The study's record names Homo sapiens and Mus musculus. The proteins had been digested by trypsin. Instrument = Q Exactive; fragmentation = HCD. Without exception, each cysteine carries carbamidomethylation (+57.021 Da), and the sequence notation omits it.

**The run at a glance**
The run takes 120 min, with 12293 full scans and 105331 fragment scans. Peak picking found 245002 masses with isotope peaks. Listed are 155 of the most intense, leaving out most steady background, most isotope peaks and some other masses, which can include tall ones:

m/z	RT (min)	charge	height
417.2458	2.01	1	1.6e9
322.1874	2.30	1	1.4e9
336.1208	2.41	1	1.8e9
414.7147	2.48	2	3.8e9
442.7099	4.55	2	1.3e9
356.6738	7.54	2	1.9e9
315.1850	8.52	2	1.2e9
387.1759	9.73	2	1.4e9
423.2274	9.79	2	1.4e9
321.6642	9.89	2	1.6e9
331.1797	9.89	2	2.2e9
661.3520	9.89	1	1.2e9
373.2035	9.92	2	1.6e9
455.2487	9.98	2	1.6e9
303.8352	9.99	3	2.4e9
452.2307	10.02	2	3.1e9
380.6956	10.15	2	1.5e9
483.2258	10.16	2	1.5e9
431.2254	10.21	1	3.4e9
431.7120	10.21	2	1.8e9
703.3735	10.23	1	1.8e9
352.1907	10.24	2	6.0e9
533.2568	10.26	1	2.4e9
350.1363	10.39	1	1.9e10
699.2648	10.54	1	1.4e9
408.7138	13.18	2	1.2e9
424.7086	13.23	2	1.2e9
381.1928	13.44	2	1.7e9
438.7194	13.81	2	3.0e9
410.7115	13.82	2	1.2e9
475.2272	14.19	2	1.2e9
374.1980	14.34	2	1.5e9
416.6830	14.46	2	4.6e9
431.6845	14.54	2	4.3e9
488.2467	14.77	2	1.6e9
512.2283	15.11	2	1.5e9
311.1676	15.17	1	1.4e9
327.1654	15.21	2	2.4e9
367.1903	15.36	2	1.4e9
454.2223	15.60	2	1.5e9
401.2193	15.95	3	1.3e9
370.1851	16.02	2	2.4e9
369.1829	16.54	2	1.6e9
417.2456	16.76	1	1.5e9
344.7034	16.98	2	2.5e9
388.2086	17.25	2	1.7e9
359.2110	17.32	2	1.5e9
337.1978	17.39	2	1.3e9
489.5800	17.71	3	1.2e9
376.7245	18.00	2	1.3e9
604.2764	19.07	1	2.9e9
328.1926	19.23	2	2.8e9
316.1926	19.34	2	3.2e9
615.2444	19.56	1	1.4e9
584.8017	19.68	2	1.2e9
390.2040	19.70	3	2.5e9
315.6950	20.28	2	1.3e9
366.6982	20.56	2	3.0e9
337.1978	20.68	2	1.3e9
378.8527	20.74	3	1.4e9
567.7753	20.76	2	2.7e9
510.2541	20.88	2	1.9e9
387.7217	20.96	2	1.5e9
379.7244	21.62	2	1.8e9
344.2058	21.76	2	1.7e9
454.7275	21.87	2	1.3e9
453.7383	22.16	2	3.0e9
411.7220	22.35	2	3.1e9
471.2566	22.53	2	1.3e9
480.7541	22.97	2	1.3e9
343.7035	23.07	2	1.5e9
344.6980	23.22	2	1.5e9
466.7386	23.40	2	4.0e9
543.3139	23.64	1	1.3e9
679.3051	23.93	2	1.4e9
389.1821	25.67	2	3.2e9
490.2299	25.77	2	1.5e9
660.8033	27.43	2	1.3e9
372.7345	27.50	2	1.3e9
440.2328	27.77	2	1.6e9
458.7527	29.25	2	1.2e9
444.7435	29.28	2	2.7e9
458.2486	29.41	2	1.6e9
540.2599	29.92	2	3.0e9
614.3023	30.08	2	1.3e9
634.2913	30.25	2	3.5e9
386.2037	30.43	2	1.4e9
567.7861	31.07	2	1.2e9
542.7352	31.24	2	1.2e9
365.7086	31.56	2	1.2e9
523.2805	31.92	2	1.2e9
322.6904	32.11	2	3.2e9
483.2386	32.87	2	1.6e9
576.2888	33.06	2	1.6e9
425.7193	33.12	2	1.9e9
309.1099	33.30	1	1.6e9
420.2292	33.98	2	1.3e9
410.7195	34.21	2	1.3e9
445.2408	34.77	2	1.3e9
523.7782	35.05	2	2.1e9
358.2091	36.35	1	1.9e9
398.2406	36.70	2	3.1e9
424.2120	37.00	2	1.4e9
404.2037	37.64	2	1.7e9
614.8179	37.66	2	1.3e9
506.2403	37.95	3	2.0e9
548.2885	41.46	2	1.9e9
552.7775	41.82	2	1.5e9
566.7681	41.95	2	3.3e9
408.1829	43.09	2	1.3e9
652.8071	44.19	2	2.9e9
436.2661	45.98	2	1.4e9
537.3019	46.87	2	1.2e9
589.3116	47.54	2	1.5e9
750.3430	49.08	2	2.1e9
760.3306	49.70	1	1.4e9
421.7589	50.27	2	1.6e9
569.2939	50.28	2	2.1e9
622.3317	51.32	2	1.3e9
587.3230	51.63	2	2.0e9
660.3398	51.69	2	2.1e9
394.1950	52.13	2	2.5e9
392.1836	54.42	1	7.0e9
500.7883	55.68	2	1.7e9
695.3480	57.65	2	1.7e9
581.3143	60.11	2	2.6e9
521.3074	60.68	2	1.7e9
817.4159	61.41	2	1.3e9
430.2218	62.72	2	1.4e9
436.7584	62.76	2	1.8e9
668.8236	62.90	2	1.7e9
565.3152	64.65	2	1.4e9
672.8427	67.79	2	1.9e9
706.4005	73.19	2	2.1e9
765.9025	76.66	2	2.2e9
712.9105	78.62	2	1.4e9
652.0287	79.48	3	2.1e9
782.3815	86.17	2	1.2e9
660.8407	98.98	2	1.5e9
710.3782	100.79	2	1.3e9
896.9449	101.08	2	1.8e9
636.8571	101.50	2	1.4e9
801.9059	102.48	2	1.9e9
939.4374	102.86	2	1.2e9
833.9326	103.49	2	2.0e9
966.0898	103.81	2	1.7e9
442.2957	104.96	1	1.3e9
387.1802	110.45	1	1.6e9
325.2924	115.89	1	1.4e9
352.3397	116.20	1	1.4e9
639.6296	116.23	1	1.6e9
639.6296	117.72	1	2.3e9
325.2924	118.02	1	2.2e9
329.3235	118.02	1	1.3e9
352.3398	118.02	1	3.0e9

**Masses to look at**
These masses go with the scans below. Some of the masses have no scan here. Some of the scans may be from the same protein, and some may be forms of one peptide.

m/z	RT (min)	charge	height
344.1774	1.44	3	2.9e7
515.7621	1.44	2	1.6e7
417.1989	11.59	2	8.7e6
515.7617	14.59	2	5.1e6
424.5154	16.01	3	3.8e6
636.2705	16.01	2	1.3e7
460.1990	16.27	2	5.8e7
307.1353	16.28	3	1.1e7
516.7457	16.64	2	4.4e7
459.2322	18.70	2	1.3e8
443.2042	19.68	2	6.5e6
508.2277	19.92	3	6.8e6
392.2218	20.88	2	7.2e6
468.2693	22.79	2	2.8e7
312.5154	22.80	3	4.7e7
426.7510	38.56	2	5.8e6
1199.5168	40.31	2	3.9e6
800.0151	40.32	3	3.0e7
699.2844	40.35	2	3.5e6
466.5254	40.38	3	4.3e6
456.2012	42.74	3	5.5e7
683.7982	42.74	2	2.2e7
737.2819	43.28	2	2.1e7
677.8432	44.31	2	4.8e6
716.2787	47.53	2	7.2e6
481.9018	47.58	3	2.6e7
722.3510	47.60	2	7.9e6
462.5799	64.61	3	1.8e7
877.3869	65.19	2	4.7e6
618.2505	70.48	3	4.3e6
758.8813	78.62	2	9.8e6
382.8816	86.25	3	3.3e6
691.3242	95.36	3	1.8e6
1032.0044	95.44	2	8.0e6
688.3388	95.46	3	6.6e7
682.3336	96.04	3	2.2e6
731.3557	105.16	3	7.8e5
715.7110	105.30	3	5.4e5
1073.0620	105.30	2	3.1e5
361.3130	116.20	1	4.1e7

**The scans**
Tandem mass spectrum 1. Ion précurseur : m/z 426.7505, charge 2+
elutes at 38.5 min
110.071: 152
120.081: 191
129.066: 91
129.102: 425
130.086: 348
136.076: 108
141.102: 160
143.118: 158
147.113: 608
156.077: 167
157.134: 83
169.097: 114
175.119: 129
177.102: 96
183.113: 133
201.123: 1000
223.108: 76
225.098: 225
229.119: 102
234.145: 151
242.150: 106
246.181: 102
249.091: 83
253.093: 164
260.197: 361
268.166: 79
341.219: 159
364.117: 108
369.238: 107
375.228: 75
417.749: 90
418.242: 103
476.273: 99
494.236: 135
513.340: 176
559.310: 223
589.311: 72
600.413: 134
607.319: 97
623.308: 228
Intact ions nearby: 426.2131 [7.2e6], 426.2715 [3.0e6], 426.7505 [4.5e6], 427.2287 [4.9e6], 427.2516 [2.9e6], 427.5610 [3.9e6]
Putative peptide: N[+0.9840]HIQLVK
Assignment confidence: 0.99
Could also be: nothing close
Source protein: Diablo IAP-binding mitochondrial protein (DIABLO, Q9NR28)
Ion assignments: 110.071 (imm. H); 129.102 (y1-H2O); 130.086 (y1-NH3); 147.113 (y1); 225.098 (a2); 246.181 (y2); 253.093 (b2); 341.219 (QLV internal); 369.238 (y6 2+); 417.749 (prec-H2O 2+); 418.242 (prec-NH3 2+); 494.236 (b4); 589.311 (b5-H2O); 600.413 (y5); 607.319 (b5)

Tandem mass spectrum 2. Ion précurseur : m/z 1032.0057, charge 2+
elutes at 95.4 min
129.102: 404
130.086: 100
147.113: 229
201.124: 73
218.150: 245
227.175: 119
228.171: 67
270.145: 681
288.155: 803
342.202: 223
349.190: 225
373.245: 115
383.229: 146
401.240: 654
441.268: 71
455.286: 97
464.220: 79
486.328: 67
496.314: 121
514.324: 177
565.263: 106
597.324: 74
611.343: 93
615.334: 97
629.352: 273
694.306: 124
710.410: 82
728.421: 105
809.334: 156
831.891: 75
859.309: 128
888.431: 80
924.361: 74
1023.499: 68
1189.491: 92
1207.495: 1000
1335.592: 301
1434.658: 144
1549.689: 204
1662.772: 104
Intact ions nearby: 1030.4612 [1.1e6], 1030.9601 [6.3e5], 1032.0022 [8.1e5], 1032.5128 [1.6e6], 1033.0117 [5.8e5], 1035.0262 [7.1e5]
Putative peptide: SSILLDVKPWDDETDMAK
Assignment confidence: 0.99
Could also be: nothing close
Source protein: Elongation factor 1-beta (EEF1B2, P24534)
Ion assignments: 129.102 (y1-H2O); 130.086 (y1-NH3); 147.113 (y1); 201.124 (y2-NH3); 218.150 (y2); 227.175 (IL internal); 228.171 (VK internal); 270.145 (b3-H2O); 288.155 (b3); 342.202 (LLD internal); 349.190 (y3); 373.245 (a4); 383.229 (b4-H2O); 401.240 (b4); 441.268 (LLDV internal); 455.286 (ILLD internal); 464.220 (y4); 486.328 (a5); 496.314 (b5-H2O); 514.324 (b5); 565.263 (y5); 611.343 (b6-H2O); 629.352 (b6); 694.306 (y6); 710.410 (b7-H2O); 728.421 (b7); 809.334 (y7); 831.891 (y14 2+); 888.431 (y15 2+); 924.361 (y8); 1023.499 (prec-NH3 2+); 1189.491 (y10-H2O); 1207.495 (y10); 1335.592 (y11); 1434.658 (y12); 1549.689 (y13); 1662.772 (y14)

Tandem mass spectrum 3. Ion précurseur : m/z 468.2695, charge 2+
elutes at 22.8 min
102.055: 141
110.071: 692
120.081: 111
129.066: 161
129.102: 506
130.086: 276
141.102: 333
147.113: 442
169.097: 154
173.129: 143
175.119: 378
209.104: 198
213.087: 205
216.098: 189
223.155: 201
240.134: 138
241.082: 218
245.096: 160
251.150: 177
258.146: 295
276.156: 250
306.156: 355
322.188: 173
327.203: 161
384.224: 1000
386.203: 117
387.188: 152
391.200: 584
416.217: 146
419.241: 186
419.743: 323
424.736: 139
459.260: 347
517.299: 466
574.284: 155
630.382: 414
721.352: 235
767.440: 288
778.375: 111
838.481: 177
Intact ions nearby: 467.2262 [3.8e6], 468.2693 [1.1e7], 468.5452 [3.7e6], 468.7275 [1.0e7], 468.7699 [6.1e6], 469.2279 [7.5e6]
Putative peptide: PAHILQEK
Assignment confidence: 0.85
Could also be: nothing close
Source protein: Eukaryotic translation initiation factor 3 subunit A (EIF3A, Q14152)
Ion assignments: 102.055 (imm. E); 110.071 (imm. H); 129.102 (y1-H2O); 130.086 (y1-NH3); 141.102 (a2); 147.113 (y1); 169.097 (b2); 209.104 (AH internal); 223.155 (HI-CO internal); 251.150 (HI internal); 258.146 (y2-H2O); 276.156 (y2); 306.156 (b3); 322.188 (AHI internal); 384.224 (y6 2+); 386.203 (y3-H2O); 387.188 (y3-NH3); 419.241 (b4); 419.743 (y7 2+); 459.260 (prec-H2O 2+); 517.299 (y4); 630.382 (y5); 767.440 (y6); 838.481 (y7)

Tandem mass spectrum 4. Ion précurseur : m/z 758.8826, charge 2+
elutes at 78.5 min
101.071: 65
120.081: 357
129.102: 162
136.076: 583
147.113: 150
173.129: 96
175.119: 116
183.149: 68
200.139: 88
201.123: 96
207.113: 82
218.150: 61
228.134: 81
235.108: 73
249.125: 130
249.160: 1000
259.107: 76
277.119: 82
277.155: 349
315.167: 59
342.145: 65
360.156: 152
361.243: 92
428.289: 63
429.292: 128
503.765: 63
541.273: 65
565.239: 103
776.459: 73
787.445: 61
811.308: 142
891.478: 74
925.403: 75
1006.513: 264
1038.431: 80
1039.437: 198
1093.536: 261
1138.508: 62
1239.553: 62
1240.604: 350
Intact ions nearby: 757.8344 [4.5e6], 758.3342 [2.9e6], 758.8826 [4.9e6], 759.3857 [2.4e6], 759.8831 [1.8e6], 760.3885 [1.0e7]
Putative peptide: YIFSDDSSQLTIK
Assignment confidence: 0.99
Could also be: nothing close
Source protein: Neural cell adhesion molecule 1 (NCAM1, P13591)
Ion assignments: 101.071 (imm. Q); 120.081 (imm. F); 129.102 (y1-H2O); 136.076 (imm. Y); 147.113 (y1); 207.113 (FS-CO internal); 235.108 (FS internal); 249.160 (a2); 277.155 (b2); 361.243 (y3); 503.765 (y9 2+); 776.459 (y7); 891.478 (y8); 1006.513 (y9); 1093.536 (y10); 1138.508 (b10-H2O); 1239.553 (b11-H2O); 1240.604 (y11)

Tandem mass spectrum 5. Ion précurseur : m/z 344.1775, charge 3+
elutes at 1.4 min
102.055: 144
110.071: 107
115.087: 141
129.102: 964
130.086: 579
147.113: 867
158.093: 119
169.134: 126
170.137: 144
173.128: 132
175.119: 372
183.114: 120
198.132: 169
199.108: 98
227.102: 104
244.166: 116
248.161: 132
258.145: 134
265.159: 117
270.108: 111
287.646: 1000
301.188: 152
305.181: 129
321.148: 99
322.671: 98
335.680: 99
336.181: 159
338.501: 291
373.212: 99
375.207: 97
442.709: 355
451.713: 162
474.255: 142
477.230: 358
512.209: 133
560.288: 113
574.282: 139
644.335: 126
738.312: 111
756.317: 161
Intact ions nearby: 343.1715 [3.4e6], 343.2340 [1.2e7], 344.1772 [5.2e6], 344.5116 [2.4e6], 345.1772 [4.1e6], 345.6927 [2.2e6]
Putative peptide: KEEDPERK
Assignment confidence: 0.99
Could also be: nothing close
Source protein: Mediator of RNA polymerase II transcription subunit 19 (Med19, Q8C1S0, Mus musculus)
Ion assignments: 102.055 (imm. E); 129.102 (y1-H2O); 130.086 (y1-NH3); 147.113 (y1); 258.145 (b2); 265.159 (y4 2+); 322.671 (y5 2+); 338.501 (prec-NH3 3+); 442.709 (b7 2+); 451.713 (y7 2+); 644.335 (y5)

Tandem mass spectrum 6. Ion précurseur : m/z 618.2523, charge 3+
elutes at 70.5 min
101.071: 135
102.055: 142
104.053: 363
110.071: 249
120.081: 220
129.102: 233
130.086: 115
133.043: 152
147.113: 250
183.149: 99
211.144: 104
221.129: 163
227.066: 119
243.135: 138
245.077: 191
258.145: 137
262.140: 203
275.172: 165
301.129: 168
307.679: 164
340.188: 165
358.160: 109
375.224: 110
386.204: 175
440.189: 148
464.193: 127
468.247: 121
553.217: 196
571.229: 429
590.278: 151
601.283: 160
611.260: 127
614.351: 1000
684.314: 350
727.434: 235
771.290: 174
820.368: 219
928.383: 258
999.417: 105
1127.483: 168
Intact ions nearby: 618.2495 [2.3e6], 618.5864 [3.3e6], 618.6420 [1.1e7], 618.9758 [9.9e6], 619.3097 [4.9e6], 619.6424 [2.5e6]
Putative peptide: HYYFCMMTEAEQDK
Assignment confidence: 0.99
Could also be: nothing close
Source protein: Protein Niban 2 (NIBAN2, Q96TA1)
Ion assignments: 101.071 (imm. Q); 102.055 (imm. E); 104.053 (imm. M); 110.071 (imm. H); 120.081 (imm. F); 129.102 (y1-H2O); 130.086 (y1-NH3); 133.043 (imm. C(cam)); 147.113 (y1); 262.140 (y2); 301.129 (b2); 464.193 (b3); 590.278 (y5); 611.260 (b4); 771.290 (b5); 820.368 (y7)
Probable co-eluting peptide: HSQSMIEDAQLPLEQK (3+, m/z 618.64): 275.172 (y2); 440.189 (b4); 571.229 (b5); 614.351 (y5); 684.314 (b6); 727.434 (y6); 928.383 (b8); 999.417 (b9); 1127.483 (b10)

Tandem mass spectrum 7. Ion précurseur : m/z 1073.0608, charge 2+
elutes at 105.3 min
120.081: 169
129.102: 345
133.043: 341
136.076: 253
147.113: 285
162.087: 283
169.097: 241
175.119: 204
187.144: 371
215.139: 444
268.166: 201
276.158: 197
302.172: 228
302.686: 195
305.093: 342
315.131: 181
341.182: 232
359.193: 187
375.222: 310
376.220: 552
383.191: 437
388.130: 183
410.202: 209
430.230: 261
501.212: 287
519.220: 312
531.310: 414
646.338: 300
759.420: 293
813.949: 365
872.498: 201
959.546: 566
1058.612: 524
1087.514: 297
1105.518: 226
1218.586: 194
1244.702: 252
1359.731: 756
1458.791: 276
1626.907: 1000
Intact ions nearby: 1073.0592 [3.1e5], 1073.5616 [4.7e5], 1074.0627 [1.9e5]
Putative peptide: TLSGCPAVDSVVSLLDGVVEK
Assignment confidence: 0.99
Could also be: nothing close
Source protein: E3 ubiquitin-protein transferase MAEA (MAEA, Q7L5Y9)
Ion assignments: 129.102 (y1-H2O); 133.043 (imm. C(cam)); 147.113 (y1); 169.097 (PA internal); 187.144 (a2); 215.139 (b2); 268.166 (PAV internal); 276.158 (y2); 302.172 (b3); 305.093 (SGC internal); 341.182 (b4-H2O); 359.193 (b4); 375.222 (y3); 383.191 (PAVD internal); 501.212 (b5-H2O); 519.220 (b5); 531.310 (y5); 646.338 (y6); 759.420 (y7); 813.949 (y16 2+); 872.498 (y8); 959.546 (y9); 1058.612 (y10); 1087.514 (b11); 1244.702 (y12); 1359.731 (y13); 1458.791 (y14); 1626.907 (y16)

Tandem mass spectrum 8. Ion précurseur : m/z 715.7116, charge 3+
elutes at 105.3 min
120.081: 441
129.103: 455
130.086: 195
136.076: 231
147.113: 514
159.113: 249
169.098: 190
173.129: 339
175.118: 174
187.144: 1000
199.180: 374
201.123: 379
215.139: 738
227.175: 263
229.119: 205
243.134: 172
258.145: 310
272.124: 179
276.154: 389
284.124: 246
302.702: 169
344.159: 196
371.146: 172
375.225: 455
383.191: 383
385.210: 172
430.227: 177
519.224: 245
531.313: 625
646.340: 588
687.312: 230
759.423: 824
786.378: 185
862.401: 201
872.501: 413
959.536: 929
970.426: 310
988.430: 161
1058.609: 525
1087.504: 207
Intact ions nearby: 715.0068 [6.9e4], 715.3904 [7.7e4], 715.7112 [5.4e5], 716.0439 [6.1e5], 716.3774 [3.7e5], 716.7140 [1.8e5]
The same neutral mass as scan 7, at another charge and at about the same time. The peaks in common include scan 7's y2, y3, y5, y6, y7, y8, y9 and y10.
Putative peptide: TLSGCPAVDSVVSLLDGVVEK
Assignment confidence: 0.99
Could also be: nothing close
Source protein: E3 ubiquitin-protein transferase MAEA (MAEA, Q7L5Y9)
Ion assignments: 129.103 (y1-H2O); 130.086 (y1-NH3); 147.113 (y1); 169.098 (PA internal); 173.129 (LS-CO internal); 187.144 (a2); 199.180 (LL-CO internal); 201.123 (LS internal); 215.139 (b2); 227.175 (LL internal); 229.119 (LD internal); 258.145 (y2-H2O); 272.124 (DGV internal); 276.154 (y2); 375.225 (y3); 383.191 (PAVD internal); 385.210 (LDGV internal); 519.224 (b5); 531.313 (y5); 646.340 (y6); 687.312 (b7); 759.423 (y7); 786.378 (b8); 872.501 (y8); 959.536 (y9); 970.426 (b10-H2O); 988.430 (b10); 1058.609 (y10); 1087.504 (b11)

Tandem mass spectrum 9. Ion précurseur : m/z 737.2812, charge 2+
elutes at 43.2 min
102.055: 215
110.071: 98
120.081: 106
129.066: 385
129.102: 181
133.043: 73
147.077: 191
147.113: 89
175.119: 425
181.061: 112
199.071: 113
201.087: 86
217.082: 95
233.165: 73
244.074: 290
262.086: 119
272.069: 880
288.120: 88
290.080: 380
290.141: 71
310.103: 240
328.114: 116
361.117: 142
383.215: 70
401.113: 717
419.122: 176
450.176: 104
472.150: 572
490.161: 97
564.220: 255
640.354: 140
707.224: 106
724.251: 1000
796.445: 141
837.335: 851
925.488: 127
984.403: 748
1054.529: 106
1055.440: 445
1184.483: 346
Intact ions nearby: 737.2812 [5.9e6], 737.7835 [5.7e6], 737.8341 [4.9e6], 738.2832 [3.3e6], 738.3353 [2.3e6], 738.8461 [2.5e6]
Putative peptide: ECEAFICNCDR
Assignment confidence: 0.99
Could also be: nothing close
Source protein: Phospholipase A2 (PLA2G1B, P04054)
Ion assignments: 102.055 (a1); 120.081 (imm. F); 133.043 (imm. C(cam)); 175.119 (y1); 201.087 (EA internal); 262.086 (a2); 272.069 (b2-H2O); 290.080 (b2); 361.117 (CEA internal); 401.113 (b3-H2O); 419.122 (b3); 450.176 (y3); 472.150 (b4-H2O); 490.161 (b4); 564.220 (y4); 707.224 (y5-NH3); 724.251 (y5); 837.335 (y6); 984.403 (y7); 1055.440 (y8); 1184.483 (y9)
Probable co-eluting peptide: DSSMEEGVSAVAHR (2+, m/z 737.83): 383.215 (y3); 640.354 (y6); 796.445 (y8); 925.488 (y9); 1054.529 (y10)

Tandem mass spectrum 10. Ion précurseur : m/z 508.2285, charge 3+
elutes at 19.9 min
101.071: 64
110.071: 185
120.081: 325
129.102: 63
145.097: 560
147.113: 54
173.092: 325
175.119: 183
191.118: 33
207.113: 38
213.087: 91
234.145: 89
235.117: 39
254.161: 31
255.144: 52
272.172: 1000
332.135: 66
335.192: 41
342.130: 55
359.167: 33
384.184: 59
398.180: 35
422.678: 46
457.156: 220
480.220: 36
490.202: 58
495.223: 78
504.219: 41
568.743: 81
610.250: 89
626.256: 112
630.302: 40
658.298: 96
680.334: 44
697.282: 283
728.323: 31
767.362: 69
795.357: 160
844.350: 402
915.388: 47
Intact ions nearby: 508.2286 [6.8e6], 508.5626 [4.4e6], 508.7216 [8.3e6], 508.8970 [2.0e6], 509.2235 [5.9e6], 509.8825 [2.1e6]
Putative peptide: DSRPMAHPDEDPR
Assignment confidence: 0.99
Could also be: nothing close
Source protein: BRISC complex subunit Abraxas 2 (ABRAXAS2, Q15018)
Ion assignments: 110.071 (imm. H); 175.119 (y1); 254.161 (y2-H2O); 255.144 (y2-NH3); 272.172 (y2); 342.130 (PDE internal); 359.167 (b3); 398.180 (b7 2+); 457.156 (PDED internal); 504.219 (b9 2+); 568.743 (b10 2+); 626.256 (b11 2+); 630.302 (a6); 658.298 (b6); 728.323 (y6); 767.362 (a7); 795.357 (b7)
Probable co-eluting peptide: TAFSDCTSK (2+, m/z 508.72): 147.113 (y1); 173.092 (b2); 234.145 (y2); 335.192 (y3); 495.223 (y4); 610.250 (y5); 697.282 (y6); 844.350 (y7); 915.388 (y8)

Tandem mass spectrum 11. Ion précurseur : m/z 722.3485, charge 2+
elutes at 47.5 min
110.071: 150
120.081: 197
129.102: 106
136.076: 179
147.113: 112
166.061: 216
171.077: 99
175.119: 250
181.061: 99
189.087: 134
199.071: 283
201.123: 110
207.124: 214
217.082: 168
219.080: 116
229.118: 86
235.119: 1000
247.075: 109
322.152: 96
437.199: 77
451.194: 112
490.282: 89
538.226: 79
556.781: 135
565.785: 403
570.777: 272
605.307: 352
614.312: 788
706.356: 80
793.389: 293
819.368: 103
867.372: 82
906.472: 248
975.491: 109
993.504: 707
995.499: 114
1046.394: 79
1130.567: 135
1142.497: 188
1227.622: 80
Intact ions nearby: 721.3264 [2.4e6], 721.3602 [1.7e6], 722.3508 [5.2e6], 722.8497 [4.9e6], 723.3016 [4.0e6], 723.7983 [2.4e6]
Putative peptide: SEPHSLSSEALMR
Assignment confidence: 0.99
Could also be: nothing close
Source protein: Diablo IAP-binding mitochondrial protein (DIABLO, Q9NR28)
Ion assignments: 110.071 (imm. H); 175.119 (y1); 189.087 (a2); 199.071 (b2-H2O); 201.123 (SL internal); 207.124 (PH-CO internal); 217.082 (b2); 235.119 (PH internal); 322.152 (PHS internal); 451.194 (b4); 490.282 (y4); 538.226 (b5); 556.781 (y10-H2O 2+); 565.785 (y10 2+); 605.307 (y11-H2O 2+); 614.312 (y11 2+); 706.356 (y6); 793.389 (y7); 906.472 (y8); 975.491 (y9-H2O); 993.504 (y9); 1130.567 (y10); 1227.622 (y11)

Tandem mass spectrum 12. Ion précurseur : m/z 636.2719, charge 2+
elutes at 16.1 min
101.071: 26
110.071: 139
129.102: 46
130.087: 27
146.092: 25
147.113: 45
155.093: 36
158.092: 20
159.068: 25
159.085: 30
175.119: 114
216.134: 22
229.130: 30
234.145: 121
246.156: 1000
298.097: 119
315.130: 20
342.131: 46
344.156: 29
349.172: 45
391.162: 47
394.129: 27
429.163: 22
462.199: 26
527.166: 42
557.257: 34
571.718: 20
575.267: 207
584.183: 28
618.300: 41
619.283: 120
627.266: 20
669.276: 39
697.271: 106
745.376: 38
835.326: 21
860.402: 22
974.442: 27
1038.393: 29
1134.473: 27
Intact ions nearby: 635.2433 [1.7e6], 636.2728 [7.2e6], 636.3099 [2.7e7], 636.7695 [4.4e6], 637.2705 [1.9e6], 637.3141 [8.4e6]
Putative peptide: HCNN[+0.9840]GIPEDSK
Assignment confidence: 0.99
Could also be: nothing close
Source protein: Protein Niban 2 (NIBAN2, Q96TA1)
Ion assignments: 110.071 (imm. H); 129.102 (y1-H2O); 130.087 (y1-NH3); 147.113 (y1); 216.134 (y2-H2O); 234.145 (y2); 298.097 (b2); 342.131 (PED internal); 349.172 (y3); 394.129 (b3-H2O); 429.163 (PEDS internal); 527.166 (b4); 557.257 (y5-H2O); 575.267 (y5); 584.183 (b5); 627.266 (prec-H2O 2+); 669.276 (a6); 697.271 (b6); 745.376 (y7); 860.402 (y8); 974.442 (y9); 1038.393 (b9); 1134.473 (y10)

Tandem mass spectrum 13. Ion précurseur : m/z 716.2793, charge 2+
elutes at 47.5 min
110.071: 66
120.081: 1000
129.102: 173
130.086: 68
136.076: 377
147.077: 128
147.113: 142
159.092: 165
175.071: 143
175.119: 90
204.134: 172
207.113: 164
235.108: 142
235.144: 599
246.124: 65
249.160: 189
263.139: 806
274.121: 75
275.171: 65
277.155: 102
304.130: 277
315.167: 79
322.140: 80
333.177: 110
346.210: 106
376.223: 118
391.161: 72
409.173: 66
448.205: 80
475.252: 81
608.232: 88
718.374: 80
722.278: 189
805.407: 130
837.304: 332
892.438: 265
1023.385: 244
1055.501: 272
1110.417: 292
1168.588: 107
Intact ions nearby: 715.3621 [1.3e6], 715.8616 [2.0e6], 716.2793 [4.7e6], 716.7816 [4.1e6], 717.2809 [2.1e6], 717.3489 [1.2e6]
Putative peptide: SSFSWDNCDEGK
Assignment confidence: 0.99
Could also be: nothing close
Source protein: Ganglioside GM2 activator (GM2A, P17900)
Ion assignments: 120.081 (imm. F); 129.102 (y1-H2O); 130.086 (y1-NH3); 147.077 (a2); 147.113 (y1); 159.092 (imm. W); 175.071 (b2); 204.134 (y2); 207.113 (SF-CO internal); 235.108 (SF internal); 246.124 (SW-CO internal); 274.121 (SW internal); 304.130 (b3-H2O); 315.167 (y3-H2O); 322.140 (b3); 333.177 (y3); 391.161 (b4-H2O); 409.173 (b4); 448.205 (y4); 608.232 (y5); 722.278 (y6); 837.304 (y7); 1023.385 (y8); 1110.417 (y9)

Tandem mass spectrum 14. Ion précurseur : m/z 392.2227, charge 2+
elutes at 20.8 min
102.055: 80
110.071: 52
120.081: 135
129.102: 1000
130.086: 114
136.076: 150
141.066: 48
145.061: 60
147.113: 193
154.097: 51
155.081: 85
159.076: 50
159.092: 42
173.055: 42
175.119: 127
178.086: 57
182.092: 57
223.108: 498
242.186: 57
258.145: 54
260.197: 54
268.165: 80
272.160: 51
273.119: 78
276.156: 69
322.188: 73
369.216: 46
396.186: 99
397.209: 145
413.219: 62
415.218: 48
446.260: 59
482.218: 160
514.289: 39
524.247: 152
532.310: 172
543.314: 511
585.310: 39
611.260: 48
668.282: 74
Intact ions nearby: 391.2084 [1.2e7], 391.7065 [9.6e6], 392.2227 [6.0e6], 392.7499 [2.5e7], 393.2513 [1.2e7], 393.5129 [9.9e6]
Putative peptide: TVHEGLK
Assignment confidence: 0.60
Could also be: TVGHLEK 0.20; TGVIHEK 0.15
More than one peptide fits the precursor and some of the fragments.
Source protein: Scm-like with four MBT domains protein 1 (Sfmbt1, Q9JMD1, Mus musculus), if the peptide is right
Ion assignments, assuming the first: 102.055 (imm. E); 110.071 (imm. H); 129.102 (y1-H2O); 130.086 (y1-NH3); 147.113 (y1); 242.186 (y2-H2O); 260.197 (y2); 446.260 (y4); 524.247 (b5)

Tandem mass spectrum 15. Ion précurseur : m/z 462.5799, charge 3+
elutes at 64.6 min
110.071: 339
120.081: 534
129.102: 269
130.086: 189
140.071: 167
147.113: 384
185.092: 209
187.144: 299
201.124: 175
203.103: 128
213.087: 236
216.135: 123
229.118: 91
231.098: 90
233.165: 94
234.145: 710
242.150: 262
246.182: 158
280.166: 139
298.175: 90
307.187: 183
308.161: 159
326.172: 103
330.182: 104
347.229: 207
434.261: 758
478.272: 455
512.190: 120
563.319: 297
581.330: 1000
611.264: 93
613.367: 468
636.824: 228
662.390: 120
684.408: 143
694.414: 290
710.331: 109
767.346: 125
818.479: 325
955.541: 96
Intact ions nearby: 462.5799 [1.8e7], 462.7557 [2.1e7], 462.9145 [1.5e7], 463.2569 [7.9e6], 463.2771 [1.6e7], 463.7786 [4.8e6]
Putative peptide: IDAMHGVVGPYVK
Assignment confidence: 0.99
Could also be: nothing close
Source protein: Phosphoglucomutase-1 (PGM1, P36871)
Ion assignments: 110.071 (imm. H); 129.102 (y1-H2O); 130.086 (y1-NH3); 147.113 (y1); 201.124 (a2); 229.118 (b2); 246.182 (y2); 478.272 (y9 2+); 563.319 (y5); 636.824 (y12 2+); 662.390 (y6); 818.479 (y8); 955.541 (y9)

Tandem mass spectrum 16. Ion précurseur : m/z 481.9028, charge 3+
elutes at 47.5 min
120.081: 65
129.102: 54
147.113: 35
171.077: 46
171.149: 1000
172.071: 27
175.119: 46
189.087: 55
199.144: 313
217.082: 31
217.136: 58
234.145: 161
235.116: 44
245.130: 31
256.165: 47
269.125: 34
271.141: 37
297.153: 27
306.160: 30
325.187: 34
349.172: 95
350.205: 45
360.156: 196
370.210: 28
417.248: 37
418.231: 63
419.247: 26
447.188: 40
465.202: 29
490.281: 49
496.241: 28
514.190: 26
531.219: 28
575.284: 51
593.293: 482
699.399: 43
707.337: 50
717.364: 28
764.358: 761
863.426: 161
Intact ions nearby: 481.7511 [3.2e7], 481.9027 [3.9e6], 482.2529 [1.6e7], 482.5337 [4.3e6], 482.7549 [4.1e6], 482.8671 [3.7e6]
Same neutral mass as scan 11, in a different charge state and at about the same time. Shared peaks include scan 11's b2, y1 and y4.
Putative peptide: SEPHSLSSEALMR
Assignment confidence: 0.90
Could also be: nothing close
Source protein: Diablo IAP-binding mitochondrial protein (DIABLO, Q9NR28)
Ion assignments: 175.119 (y1); 189.087 (a2); 217.082 (b2); 306.160 (y2); 419.247 (y3); 490.281 (y4)

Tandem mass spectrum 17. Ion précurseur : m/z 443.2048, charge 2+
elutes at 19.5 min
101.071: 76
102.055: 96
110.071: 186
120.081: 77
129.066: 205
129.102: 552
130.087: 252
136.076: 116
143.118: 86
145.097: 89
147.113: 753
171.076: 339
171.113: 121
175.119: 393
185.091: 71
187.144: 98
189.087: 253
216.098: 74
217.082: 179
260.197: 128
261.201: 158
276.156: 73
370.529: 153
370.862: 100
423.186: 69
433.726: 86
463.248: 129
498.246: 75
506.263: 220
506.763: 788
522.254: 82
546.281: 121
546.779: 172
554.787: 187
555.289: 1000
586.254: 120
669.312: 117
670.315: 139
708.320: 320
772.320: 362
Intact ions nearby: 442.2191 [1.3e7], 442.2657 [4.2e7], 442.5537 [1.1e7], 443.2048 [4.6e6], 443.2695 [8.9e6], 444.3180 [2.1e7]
Putative peptide: LGEYM[+15.9949]EK
Assignment confidence: 0.99
Could also be: nothing close
Source protein: Protein Niban 2 (NIBAN2, Q96TA1)
Ion assignments: 102.055 (imm. E); 129.102 (y1-H2O); 130.087 (y1-NH3); 136.076 (imm. Y); 143.118 (a2); 147.113 (y1); 171.113 (b2); 276.156 (y2); 522.254 (y4-CH4SO); 586.254 (y4); 708.320 (y6-CH4SO); 772.320 (y6)

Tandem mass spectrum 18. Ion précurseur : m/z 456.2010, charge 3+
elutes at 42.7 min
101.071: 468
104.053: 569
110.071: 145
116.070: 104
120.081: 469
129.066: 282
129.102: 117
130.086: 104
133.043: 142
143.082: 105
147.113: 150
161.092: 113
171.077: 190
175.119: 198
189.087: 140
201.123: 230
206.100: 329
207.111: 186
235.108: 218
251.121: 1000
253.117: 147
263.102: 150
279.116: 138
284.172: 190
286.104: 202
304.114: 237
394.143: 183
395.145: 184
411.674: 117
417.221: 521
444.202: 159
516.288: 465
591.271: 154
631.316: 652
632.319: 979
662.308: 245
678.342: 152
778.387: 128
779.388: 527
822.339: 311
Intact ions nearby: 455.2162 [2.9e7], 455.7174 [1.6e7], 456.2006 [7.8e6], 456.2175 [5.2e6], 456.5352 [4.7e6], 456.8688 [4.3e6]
Putative peptide: GASTDICAFCHK
Assignment confidence: 0.99
Could also be: nothing close
Source protein: Filamin-binding LIM protein 1 (FBLIM1, Q8WUP2)
Ion assignments: 101.071 (a2); 110.071 (imm. H); 120.081 (imm. F); 129.066 (b2); 129.102 (y1-H2O); 130.086 (y1-NH3); 133.043 (imm. C(cam)); 147.113 (y1); 284.172 (y2); 286.104 (STD-H2O internal); 304.114 (STD internal); 411.674 (y6 2+); 444.202 (y3); 591.271 (y4); 662.308 (y5); 822.339 (y6)

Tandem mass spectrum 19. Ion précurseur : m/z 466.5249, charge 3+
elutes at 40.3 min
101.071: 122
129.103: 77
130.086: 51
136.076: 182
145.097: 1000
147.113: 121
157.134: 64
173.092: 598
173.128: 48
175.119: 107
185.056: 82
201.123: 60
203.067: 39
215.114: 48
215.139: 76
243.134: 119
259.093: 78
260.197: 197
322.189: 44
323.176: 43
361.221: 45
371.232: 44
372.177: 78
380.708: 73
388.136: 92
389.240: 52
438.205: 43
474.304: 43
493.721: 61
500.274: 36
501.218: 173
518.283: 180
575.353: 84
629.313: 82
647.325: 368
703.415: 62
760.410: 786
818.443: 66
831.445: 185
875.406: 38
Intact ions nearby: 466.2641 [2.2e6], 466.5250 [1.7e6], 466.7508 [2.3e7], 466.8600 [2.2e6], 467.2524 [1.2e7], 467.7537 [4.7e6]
Putative peptide: DDYEDDSHVFR
Assignment confidence: 0.90
Could also be: nothing close
Source protein: Intracellular hyaluronan-binding protein 4 (HABP4, Q5JVS0)
Ion assignments: 136.076 (imm. Y); 175.119 (y1); 203.067 (a2); 322.189 (y2); 323.176 (y5 2+); 372.177 (y6-NH3 2+); 438.205 (y7 2+); 493.721 (y8-H2O 2+); 875.406 (y7)
Probable co-eluting peptide: LDQTLSVR (2+, m/z 466.26): 361.221 (y3); 474.304 (y4); 575.353 (y5); 703.415 (y6); 818.443 (y7)

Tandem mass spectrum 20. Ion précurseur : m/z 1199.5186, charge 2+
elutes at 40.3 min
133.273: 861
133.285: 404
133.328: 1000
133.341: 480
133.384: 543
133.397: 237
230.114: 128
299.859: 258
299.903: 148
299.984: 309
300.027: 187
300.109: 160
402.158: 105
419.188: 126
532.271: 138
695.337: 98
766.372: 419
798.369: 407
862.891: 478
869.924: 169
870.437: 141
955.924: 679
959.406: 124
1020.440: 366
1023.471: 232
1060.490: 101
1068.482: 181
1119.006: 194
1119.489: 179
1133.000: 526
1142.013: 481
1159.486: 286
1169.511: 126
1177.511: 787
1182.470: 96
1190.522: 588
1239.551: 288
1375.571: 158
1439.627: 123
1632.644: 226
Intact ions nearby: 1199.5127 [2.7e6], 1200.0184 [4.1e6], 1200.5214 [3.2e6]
Putative peptide: TQEEGEERAESEQEAYLRED
Assignment confidence: 0.99
Could also be: nothing close
Source protein: Diablo IAP-binding mitochondrial protein (DIABLO, Q9NR28)
Ion assignments: 230.114 (b2); 402.158 (y3-NH3); 419.188 (y3); 532.271 (y4); 695.337 (y5); 766.372 (y6); 798.369 (y13 2+); 862.891 (y14 2+); 955.924 (y16 2+); 959.406 (b8); 1020.440 (y17 2+); 1023.471 (y8); 1068.482 (b18 2+); 1133.000 (b19 2+); 1159.486 (b10); 1190.522 (prec-H2O 2+); 1239.551 (y10); 1375.571 (b12); 1439.627 (y12)

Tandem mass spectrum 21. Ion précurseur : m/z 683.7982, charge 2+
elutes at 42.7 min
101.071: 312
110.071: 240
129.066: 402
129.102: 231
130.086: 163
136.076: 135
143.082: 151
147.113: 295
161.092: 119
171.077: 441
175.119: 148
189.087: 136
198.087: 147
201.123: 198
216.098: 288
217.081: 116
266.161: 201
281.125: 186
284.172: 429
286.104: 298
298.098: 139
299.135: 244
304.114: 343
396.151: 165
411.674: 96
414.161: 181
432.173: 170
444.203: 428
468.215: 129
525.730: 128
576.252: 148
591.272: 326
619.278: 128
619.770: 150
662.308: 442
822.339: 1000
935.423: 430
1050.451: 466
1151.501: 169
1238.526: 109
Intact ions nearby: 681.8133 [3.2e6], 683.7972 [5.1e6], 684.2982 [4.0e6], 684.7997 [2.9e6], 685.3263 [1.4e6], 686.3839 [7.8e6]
The same neutral mass as scan 18, in a different charge state and at about the same time. The peaks in common include scan 18's b2, y1, y2, y3, y4, y5, y6 and y6 2+.
Putative peptide: GASTDICAFCHK
Assignment confidence: 0.99
Could also be: nothing close
Source protein: Filamin-binding LIM protein 1 (FBLIM1, Q8WUP2)
Ion assignments: 101.071 (a2); 110.071 (imm. H); 129.066 (b2); 129.102 (y1-H2O); 130.086 (y1-NH3); 147.113 (y1); 161.092 (ST-CO internal); 171.077 (ST-H2O internal); 189.087 (ST internal); 198.087 (b3-H2O); 216.098 (b3); 217.081 (TD internal); 266.161 (y2-H2O); 284.172 (y2); 286.104 (STD-H2O internal); 298.098 (CH internal); 299.135 (b4-H2O); 304.114 (STD internal); 411.674 (y6 2+); 414.161 (b5-H2O); 432.173 (b5); 444.203 (y3); 468.215 (y7 2+); 525.730 (y8 2+); 576.252 (y9 2+); 591.272 (y4); 619.770 (y10 2+); 662.308 (y5); 822.339 (y6); 935.423 (y7); 1050.451 (y8); 1151.501 (y9); 1238.526 (y10)

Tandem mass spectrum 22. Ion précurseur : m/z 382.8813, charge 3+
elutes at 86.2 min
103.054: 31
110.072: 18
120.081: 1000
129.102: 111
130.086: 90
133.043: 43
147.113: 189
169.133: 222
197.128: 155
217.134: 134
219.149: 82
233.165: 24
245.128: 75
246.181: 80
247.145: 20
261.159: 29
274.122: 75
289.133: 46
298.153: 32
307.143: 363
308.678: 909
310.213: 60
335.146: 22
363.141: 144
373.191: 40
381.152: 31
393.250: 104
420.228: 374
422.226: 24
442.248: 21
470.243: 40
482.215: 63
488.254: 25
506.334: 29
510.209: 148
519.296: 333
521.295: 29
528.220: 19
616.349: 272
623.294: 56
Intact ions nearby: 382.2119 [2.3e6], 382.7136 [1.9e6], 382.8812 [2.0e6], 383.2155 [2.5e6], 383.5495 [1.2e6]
Putative peptide: ENHFLIFVK
Assignment confidence: 0.99
Could also be: nothing close
Source protein: Schlafen family member 5 (SLFN5, Q08AF3)
Ion assignments: 110.072 (imm. H); 120.081 (imm. F); 129.102 (y1-H2O); 130.086 (y1-NH3); 147.113 (y1); 197.128 (y3 2+); 246.181 (y2); 310.213 (y5 2+); 363.141 (b3-H2O); 381.152 (b3); 393.250 (y3); 506.334 (y4); 510.209 (b4-H2O); 528.220 (b4); 623.294 (b5-H2O)

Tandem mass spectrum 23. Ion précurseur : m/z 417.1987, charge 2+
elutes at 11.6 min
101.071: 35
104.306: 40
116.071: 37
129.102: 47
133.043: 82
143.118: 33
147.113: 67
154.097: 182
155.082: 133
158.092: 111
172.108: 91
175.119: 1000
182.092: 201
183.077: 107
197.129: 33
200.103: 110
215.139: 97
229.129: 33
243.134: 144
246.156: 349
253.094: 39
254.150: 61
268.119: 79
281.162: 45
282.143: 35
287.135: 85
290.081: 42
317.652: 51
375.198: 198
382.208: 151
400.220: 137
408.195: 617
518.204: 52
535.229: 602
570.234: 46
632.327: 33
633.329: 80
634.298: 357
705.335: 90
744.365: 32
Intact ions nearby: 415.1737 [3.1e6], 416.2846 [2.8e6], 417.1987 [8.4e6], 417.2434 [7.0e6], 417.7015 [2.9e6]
Putative peptide: QAVCEAR
Assignment confidence: 0.99
Could also be: nothing close
Source protein: Filamin-binding LIM protein 1 (FBLIM1, Q8WUP2)
Ion assignments: 101.071 (a1); 133.043 (imm. C(cam)); 158.092 (y1-NH3); 172.108 (a2); 175.119 (y1); 182.092 (b2-H2O); 183.077 (b2-NH3); 200.103 (b2); 229.129 (y2-NH3); 246.156 (y2); 268.119 (y4 2+); 281.162 (b3-H2O); 282.143 (b3-NH3); 290.081 (CE internal); 317.652 (y5 2+); 375.198 (y3); 408.195 (prec-H2O 2+); 518.204 (y4-NH3); 535.229 (y4); 570.234 (b5-H2O); 634.298 (y5); 705.335 (y6)

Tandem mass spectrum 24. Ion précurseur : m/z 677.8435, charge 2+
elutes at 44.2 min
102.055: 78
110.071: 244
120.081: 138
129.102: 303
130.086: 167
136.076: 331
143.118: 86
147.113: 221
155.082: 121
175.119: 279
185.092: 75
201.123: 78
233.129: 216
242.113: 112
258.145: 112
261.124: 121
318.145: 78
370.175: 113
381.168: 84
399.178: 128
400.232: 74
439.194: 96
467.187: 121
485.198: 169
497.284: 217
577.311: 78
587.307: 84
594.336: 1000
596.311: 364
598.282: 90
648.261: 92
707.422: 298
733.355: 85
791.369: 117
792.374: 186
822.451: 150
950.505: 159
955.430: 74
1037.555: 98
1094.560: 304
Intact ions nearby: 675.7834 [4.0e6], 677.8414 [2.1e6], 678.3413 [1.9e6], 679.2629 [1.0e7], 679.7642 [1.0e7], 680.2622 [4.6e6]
Putative peptide: YPGSGADLPPPQR
Assignment confidence: 0.99
Could also be: nothing close
Source protein: BRISC complex subunit Abraxas 2 (ABRAXAS2, Q15018)
Ion assignments: 136.076 (imm. Y); 155.082 (PG internal); 175.119 (y1); 233.129 (a2); 242.113 (PGS internal); 261.124 (b2); 318.145 (b3); 370.175 (PGSGA internal); 400.232 (y3); 485.198 (PGSGAD internal); 497.284 (y4); 577.311 (y5-NH3); 587.307 (y12-H2O 2+); 594.336 (y5); 596.311 (y12 2+); 648.261 (b7); 707.422 (y6); 822.451 (y7); 950.505 (y9); 1094.560 (y11)

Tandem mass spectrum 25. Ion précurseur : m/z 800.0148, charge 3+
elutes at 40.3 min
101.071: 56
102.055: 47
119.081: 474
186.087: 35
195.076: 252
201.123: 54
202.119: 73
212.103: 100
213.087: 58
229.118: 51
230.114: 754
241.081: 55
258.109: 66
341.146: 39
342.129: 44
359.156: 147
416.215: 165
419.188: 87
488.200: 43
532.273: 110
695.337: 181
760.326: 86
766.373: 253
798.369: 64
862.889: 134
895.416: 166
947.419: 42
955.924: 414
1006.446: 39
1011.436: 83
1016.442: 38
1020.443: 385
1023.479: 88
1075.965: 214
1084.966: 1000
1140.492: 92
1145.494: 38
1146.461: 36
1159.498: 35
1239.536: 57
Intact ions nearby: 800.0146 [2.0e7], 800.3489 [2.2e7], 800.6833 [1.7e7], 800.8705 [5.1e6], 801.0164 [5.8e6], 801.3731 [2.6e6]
Same neutral mass as scan 20, in a different charge state and at about the same time. Shared peaks include that scan's y4, y5, y6, y8, y13 2+, y14 2+, y16 2+ and y17 2+.
Putative peptide: TQEEGEERAESEQEAYLRED
Assignment confidence: 0.99
Could also be: nothing close
Source protein: Diablo IAP-binding mitochondrial protein (DIABLO, Q9NR28)
Ion assignments: 101.071 (imm. Q); 102.055 (imm. E); 202.119 (a2); 212.103 (b2-H2O); 213.087 (b2-NH3); 230.114 (b2); 258.109 (QE internal); 341.146 (b3-H2O); 342.129 (b3-NH3); 359.156 (b3); 419.188 (y3); 488.200 (b4); 532.273 (y4); 695.337 (y5); 766.373 (y6); 798.369 (y13 2+); 862.889 (y14 2+); 895.416 (y7); 955.924 (y16 2+); 1006.446 (y8-NH3); 1011.436 (y17-H2O 2+); 1020.443 (y17 2+); 1023.479 (y8); 1075.965 (y18-H2O 2+); 1084.966 (y18 2+)

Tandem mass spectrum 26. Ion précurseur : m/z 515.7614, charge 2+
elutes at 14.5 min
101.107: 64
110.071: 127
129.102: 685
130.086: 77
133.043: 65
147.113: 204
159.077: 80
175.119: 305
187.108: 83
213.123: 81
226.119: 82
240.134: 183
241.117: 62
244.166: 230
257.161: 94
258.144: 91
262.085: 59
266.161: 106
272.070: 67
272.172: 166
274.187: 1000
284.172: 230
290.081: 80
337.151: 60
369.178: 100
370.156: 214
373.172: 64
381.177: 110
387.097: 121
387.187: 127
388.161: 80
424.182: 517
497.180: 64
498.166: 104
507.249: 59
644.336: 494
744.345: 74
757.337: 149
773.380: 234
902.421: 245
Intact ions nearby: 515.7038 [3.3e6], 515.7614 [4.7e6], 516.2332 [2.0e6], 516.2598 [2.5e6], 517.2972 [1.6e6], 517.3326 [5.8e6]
The same neutral mass as scan 5, at another charge, but 13 min later. Shared peaks include scan 5's b2, y1 and y5.
Putative peptide: KEEDPERK
Assignment confidence: 0.90
Could also be: nothing close
Source protein: Mediator of RNA polymerase II transcription subunit 19 (Med19, Q8C1S0, Mus musculus)
Ion assignments: 101.107 (a1); 129.102 (y1-H2O); 130.086 (y1-NH3); 147.113 (y1); 240.134 (b2-H2O); 241.117 (b2-NH3); 258.144 (b2); 369.178 (b3-H2O); 387.187 (b3); 507.249 (prec-NH3 2+); 644.336 (y5); 773.380 (y6); 902.421 (y7)

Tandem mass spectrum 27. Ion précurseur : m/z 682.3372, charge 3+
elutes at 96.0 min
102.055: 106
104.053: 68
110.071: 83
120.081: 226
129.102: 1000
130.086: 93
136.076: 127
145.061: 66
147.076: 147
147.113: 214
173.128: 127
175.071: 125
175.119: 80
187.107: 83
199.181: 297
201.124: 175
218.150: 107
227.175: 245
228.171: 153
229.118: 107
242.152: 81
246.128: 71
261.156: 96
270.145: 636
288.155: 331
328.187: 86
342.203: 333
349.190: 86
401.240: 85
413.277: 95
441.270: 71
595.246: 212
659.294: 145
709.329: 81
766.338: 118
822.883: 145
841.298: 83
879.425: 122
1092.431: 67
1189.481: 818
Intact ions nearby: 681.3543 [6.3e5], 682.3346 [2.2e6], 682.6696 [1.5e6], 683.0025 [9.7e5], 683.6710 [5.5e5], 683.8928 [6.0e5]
Putative peptide: SSILLDVKPWD[-18.0106]DETDMAK
Assignment confidence: 0.25
Could also be: SSILLDVKPWDD[-18.0106]ETDMAK 0.25; SSILLDVKPWDDETD[-18.0106]MAK 0.25; SSILLDVKPWDDET[-18.0106]DMAK 0.05
These differ only in where the modification sits.
Source protein: Elongation factor 1-beta (EEF1B2, P24534), if the peptide is right
Ion assignments, assuming the first: 102.055 (imm. E); 104.053 (imm. M); 129.102 (y1-H2O); 130.086 (y1-NH3); 147.076 (a2); 147.113 (y1); 175.071 (b2); 199.181 (IL-CO internal); 201.124 (y2-NH3); 218.150 (y2); 227.175 (IL internal); 228.171 (VK internal); 229.118 (LD internal); 270.145 (b3-H2O); 288.155 (b3); 328.187 (LDV internal); 342.203 (LLD internal); 349.190 (y3); 401.240 (b4); 441.270 (LLDV internal); 595.246 (y10 2+); 659.294 (y11 2+); 766.338 (y13 2+); 822.883 (y14 2+); 879.425 (y15 2+); 1092.431 (y9); 1189.481 (y10)

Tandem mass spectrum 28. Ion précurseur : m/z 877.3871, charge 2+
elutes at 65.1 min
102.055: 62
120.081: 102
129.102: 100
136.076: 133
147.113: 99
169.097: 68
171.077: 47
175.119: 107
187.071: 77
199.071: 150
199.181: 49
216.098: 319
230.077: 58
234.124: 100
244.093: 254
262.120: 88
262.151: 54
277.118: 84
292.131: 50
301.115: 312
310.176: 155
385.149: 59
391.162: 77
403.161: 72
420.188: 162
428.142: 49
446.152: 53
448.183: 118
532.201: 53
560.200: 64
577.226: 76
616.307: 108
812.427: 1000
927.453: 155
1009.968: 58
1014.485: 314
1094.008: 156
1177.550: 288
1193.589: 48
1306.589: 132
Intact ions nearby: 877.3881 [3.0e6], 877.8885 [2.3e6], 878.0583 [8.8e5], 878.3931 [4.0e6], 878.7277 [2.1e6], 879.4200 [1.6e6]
Putative peptide: ADNFEYSDPVD[-18.0106]GSISR
Assignment confidence: 0.65
Could also be: ADNFEYSDPVDGS[-18.0106]ISR 0.20
These differ only in where the modification sits.
Source protein: Phosphoglucomutase-1 (PGM1, P36871)
Ion assignments, assuming the first: 102.055 (imm. E); 120.081 (imm. F); 136.076 (imm. Y); 175.119 (y1); 187.071 (b2); 230.077 (DN internal); 234.124 (NF-CO internal); 262.120 (NF internal); 262.151 (y2); 277.118 (FE internal); 301.115 (b3); 391.162 (NFE internal); 420.188 (a4); 448.183 (b4); 560.200 (b5-NH3); 577.226 (b5); 616.307 (y6); 812.427 (y8); 927.453 (y9); 1014.485 (y10); 1177.550 (y11); 1306.589 (y12)

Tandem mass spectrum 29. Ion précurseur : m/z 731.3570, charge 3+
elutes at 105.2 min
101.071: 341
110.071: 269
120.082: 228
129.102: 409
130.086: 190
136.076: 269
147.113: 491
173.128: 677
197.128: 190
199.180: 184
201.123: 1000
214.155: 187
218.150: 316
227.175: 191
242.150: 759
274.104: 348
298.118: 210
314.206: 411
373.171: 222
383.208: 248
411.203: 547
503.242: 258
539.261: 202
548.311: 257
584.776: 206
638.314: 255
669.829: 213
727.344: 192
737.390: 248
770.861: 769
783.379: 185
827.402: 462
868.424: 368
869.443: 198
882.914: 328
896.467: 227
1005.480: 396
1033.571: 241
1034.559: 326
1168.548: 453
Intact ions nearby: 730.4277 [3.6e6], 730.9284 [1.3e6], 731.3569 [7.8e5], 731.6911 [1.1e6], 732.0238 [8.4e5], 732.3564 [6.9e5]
Putative peptide: [-17.0265]-QWIQISDAVYHMVYEQAK
Assignment confidence: 0.99
Could also be: nothing close
Source protein: Protein Niban 2 (NIBAN2, Q96TA1)
Ion assignments: 101.071 (imm. Q); 110.071 (imm. H); 129.102 (y1-H2O); 130.086 (y1-NH3); 136.076 (imm. Y); 147.113 (y1); 201.123 (y2-NH3); 214.155 (IQ-CO internal); 218.150 (y2); 242.150 (IQ internal); 274.104 (SDA internal); 298.118 (b2); 373.171 (SDAV internal); 383.208 (a3); 411.203 (b3); 503.242 (y8 2+); 539.261 (b4); 584.776 (y9 2+); 638.314 (y5); 669.829 (y11 2+); 727.344 (y12 2+); 737.390 (y6); 770.861 (y13 2+); 827.402 (y14 2+); 868.424 (y7); 882.914 (y15-NH3 2+); 1005.480 (y8); 1168.548 (y9)

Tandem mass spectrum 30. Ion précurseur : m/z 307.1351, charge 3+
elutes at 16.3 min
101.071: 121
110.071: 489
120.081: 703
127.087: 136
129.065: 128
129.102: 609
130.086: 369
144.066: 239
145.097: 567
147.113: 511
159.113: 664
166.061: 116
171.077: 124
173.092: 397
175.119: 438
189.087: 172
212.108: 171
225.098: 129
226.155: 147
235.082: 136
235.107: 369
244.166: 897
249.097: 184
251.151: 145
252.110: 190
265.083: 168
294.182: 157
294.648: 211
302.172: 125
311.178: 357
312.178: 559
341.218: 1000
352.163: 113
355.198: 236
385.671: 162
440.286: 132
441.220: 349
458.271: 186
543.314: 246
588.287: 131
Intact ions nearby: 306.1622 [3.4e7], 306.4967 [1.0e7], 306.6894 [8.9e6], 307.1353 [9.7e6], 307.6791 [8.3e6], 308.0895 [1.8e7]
Putative peptide: DTDFEHR
Assignment confidence: 0.99
Could also be: nothing close
Source protein: ATP-dependent 6-phosphofructokinase, liver type (PFKL, P17858)
Ion assignments: 110.071 (imm. H); 120.081 (imm. F); 175.119 (y1); 189.087 (a2); 212.108 (y3-H2O 2+); 294.648 (y4 2+); 312.178 (y2); 352.163 (y5 2+); 441.220 (y3); 588.287 (y4)

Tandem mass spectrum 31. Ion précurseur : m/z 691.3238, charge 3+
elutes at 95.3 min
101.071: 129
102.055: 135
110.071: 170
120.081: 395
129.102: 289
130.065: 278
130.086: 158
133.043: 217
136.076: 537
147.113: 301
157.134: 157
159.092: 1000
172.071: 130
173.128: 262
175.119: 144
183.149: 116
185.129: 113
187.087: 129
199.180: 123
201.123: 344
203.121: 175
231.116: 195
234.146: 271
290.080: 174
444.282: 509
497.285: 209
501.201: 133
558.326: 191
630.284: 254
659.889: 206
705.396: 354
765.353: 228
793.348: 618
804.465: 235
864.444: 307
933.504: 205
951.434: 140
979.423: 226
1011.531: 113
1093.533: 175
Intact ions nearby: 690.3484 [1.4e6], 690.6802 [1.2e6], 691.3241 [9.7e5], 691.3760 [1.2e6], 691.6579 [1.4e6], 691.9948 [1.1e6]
Putative peptide: REDAGTYWCEVFNPISK
Assignment confidence: 0.99
Could also be: nothing close
Source protein: Cell adhesion molecule CEACAM1 (CEACAM1, P13688)
Ion assignments: 102.055 (imm. E); 120.081 (imm. F); 129.102 (y1-H2O); 130.086 (y1-NH3); 133.043 (imm. C(cam)); 136.076 (imm. Y); 147.113 (y1); 159.092 (imm. W); 173.128 (IS-CO internal); 201.123 (IS internal); 234.146 (y2); 290.080 (CE internal); 444.282 (y4); 558.326 (y5); 630.284 (b6); 705.396 (y6); 765.353 (a7); 793.348 (b7); 804.465 (y7); 933.504 (y8); 951.434 (a8); 979.423 (b8); 1093.533 (y9)

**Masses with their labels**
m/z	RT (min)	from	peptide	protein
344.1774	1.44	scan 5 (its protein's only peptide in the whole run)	KEEDPERK	Med19 (rests on one peptide)
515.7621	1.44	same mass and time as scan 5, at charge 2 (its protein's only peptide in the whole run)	KEEDPERK	Med19 (rests on one peptide)
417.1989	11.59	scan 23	QAVCEAR	FBLIM1
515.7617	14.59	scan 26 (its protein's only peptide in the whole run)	KEEDPERK	Med19 (rests on one peptide)
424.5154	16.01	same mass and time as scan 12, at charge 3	HCNN[+0.9840]GIPEDSK	NIBAN2
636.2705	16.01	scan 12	HCNN[+0.9840]GIPEDSK	NIBAN2
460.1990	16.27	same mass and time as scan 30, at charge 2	DTDFEHR	PFKL
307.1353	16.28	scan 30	DTDFEHR	PFKL
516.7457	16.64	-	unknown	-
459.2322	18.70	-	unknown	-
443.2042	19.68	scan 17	LGEYM[+15.9949]EK	NIBAN2
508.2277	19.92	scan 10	DSRPMAHPDEDPR	ABRAXAS2
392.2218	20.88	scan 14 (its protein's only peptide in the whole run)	TVHEGLK (uncertain)	Sfmbt1, if the peptide is right (rests on one peptide)
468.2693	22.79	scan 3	PAHILQEK	EIF3A
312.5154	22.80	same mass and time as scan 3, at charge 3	PAHILQEK	EIF3A
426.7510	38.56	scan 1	N[+0.9840]HIQLVK	DIABLO
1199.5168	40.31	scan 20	TQEEGEERAESEQEAYLRED	DIABLO
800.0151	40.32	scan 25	TQEEGEERAESEQEAYLRED	DIABLO
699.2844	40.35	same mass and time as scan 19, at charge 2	DDYEDDSHVFR	HABP4
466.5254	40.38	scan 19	DDYEDDSHVFR	HABP4
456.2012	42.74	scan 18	GASTDICAFCHK	FBLIM1
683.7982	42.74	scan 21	GASTDICAFCHK	FBLIM1
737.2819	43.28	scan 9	ECEAFICNCDR	PLA2G1B
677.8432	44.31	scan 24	YPGSGADLPPPQR	ABRAXAS2
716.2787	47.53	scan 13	SSFSWDNCDEGK	GM2A
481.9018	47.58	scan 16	SEPHSLSSEALMR	DIABLO
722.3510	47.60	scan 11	SEPHSLSSEALMR	DIABLO
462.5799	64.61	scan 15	IDAMHGVVGPYVK	PGM1
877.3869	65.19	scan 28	ADNFEYSDPVD[-18.0106]GSISR (site uncertain)	PGM1
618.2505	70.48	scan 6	HYYFCMMTEAEQDK	NIBAN2
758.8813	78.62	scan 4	YIFSDDSSQLTIK	NCAM1
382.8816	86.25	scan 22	ENHFLIFVK	SLFN5
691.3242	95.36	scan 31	REDAGTYWCEVFNPISK	CEACAM1
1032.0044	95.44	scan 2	SSILLDVKPWDDETDMAK	EEF1B2
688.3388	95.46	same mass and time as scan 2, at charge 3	SSILLDVKPWDDETDMAK	EEF1B2
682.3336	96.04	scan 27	SSILLDVKPWD[-18.0106]DETDMAK (only a guess)	EEF1B2, if the peptide is right
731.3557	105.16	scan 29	[-17.0265]-QWIQISDAVYHMVYEQAK	NIBAN2
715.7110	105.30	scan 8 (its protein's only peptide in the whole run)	TLSGCPAVDSVVSLLDGVVEK	MAEA (rests on one peptide)
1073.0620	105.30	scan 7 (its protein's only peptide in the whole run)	TLSGCPAVDSVVSLLDGVVEK	MAEA (rests on one peptide)
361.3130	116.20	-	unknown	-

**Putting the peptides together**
- Scans 1, 11, 16, 20 and 25: 3 peptides of Diablo IAP-binding mitochondrial protein (DIABLO, Q9NR28). These scans cover residues 63-75, 185-191 and 220-239 of its 239 residues.
- Scans 6, 12, 17 and 29: 4 peptides of Protein Niban 2 (NIBAN2, Q96TA1). These scans cover residues 169-182, 193-203, 267-284 and 385-391 of its 746 residues.
- Scans 10 and 24: 2 peptides of BRISC complex subunit Abraxas 2 (ABRAXAS2, Q15018). These scans cover residues 351-363 and 396-408 of its 415 residues.
- Scans 15 and 28: 2 peptides of Phosphoglucomutase-1 (PGM1, P36871). These scans cover residues 222-234 and 471-486 of its 562 residues.
- Scans 18, 21 and 23: 2 peptides of Filamin-binding LIM protein 1 (FBLIM1, Q8WUP2). These scans cover residues 32-38 and 177-188 of its 373 residues.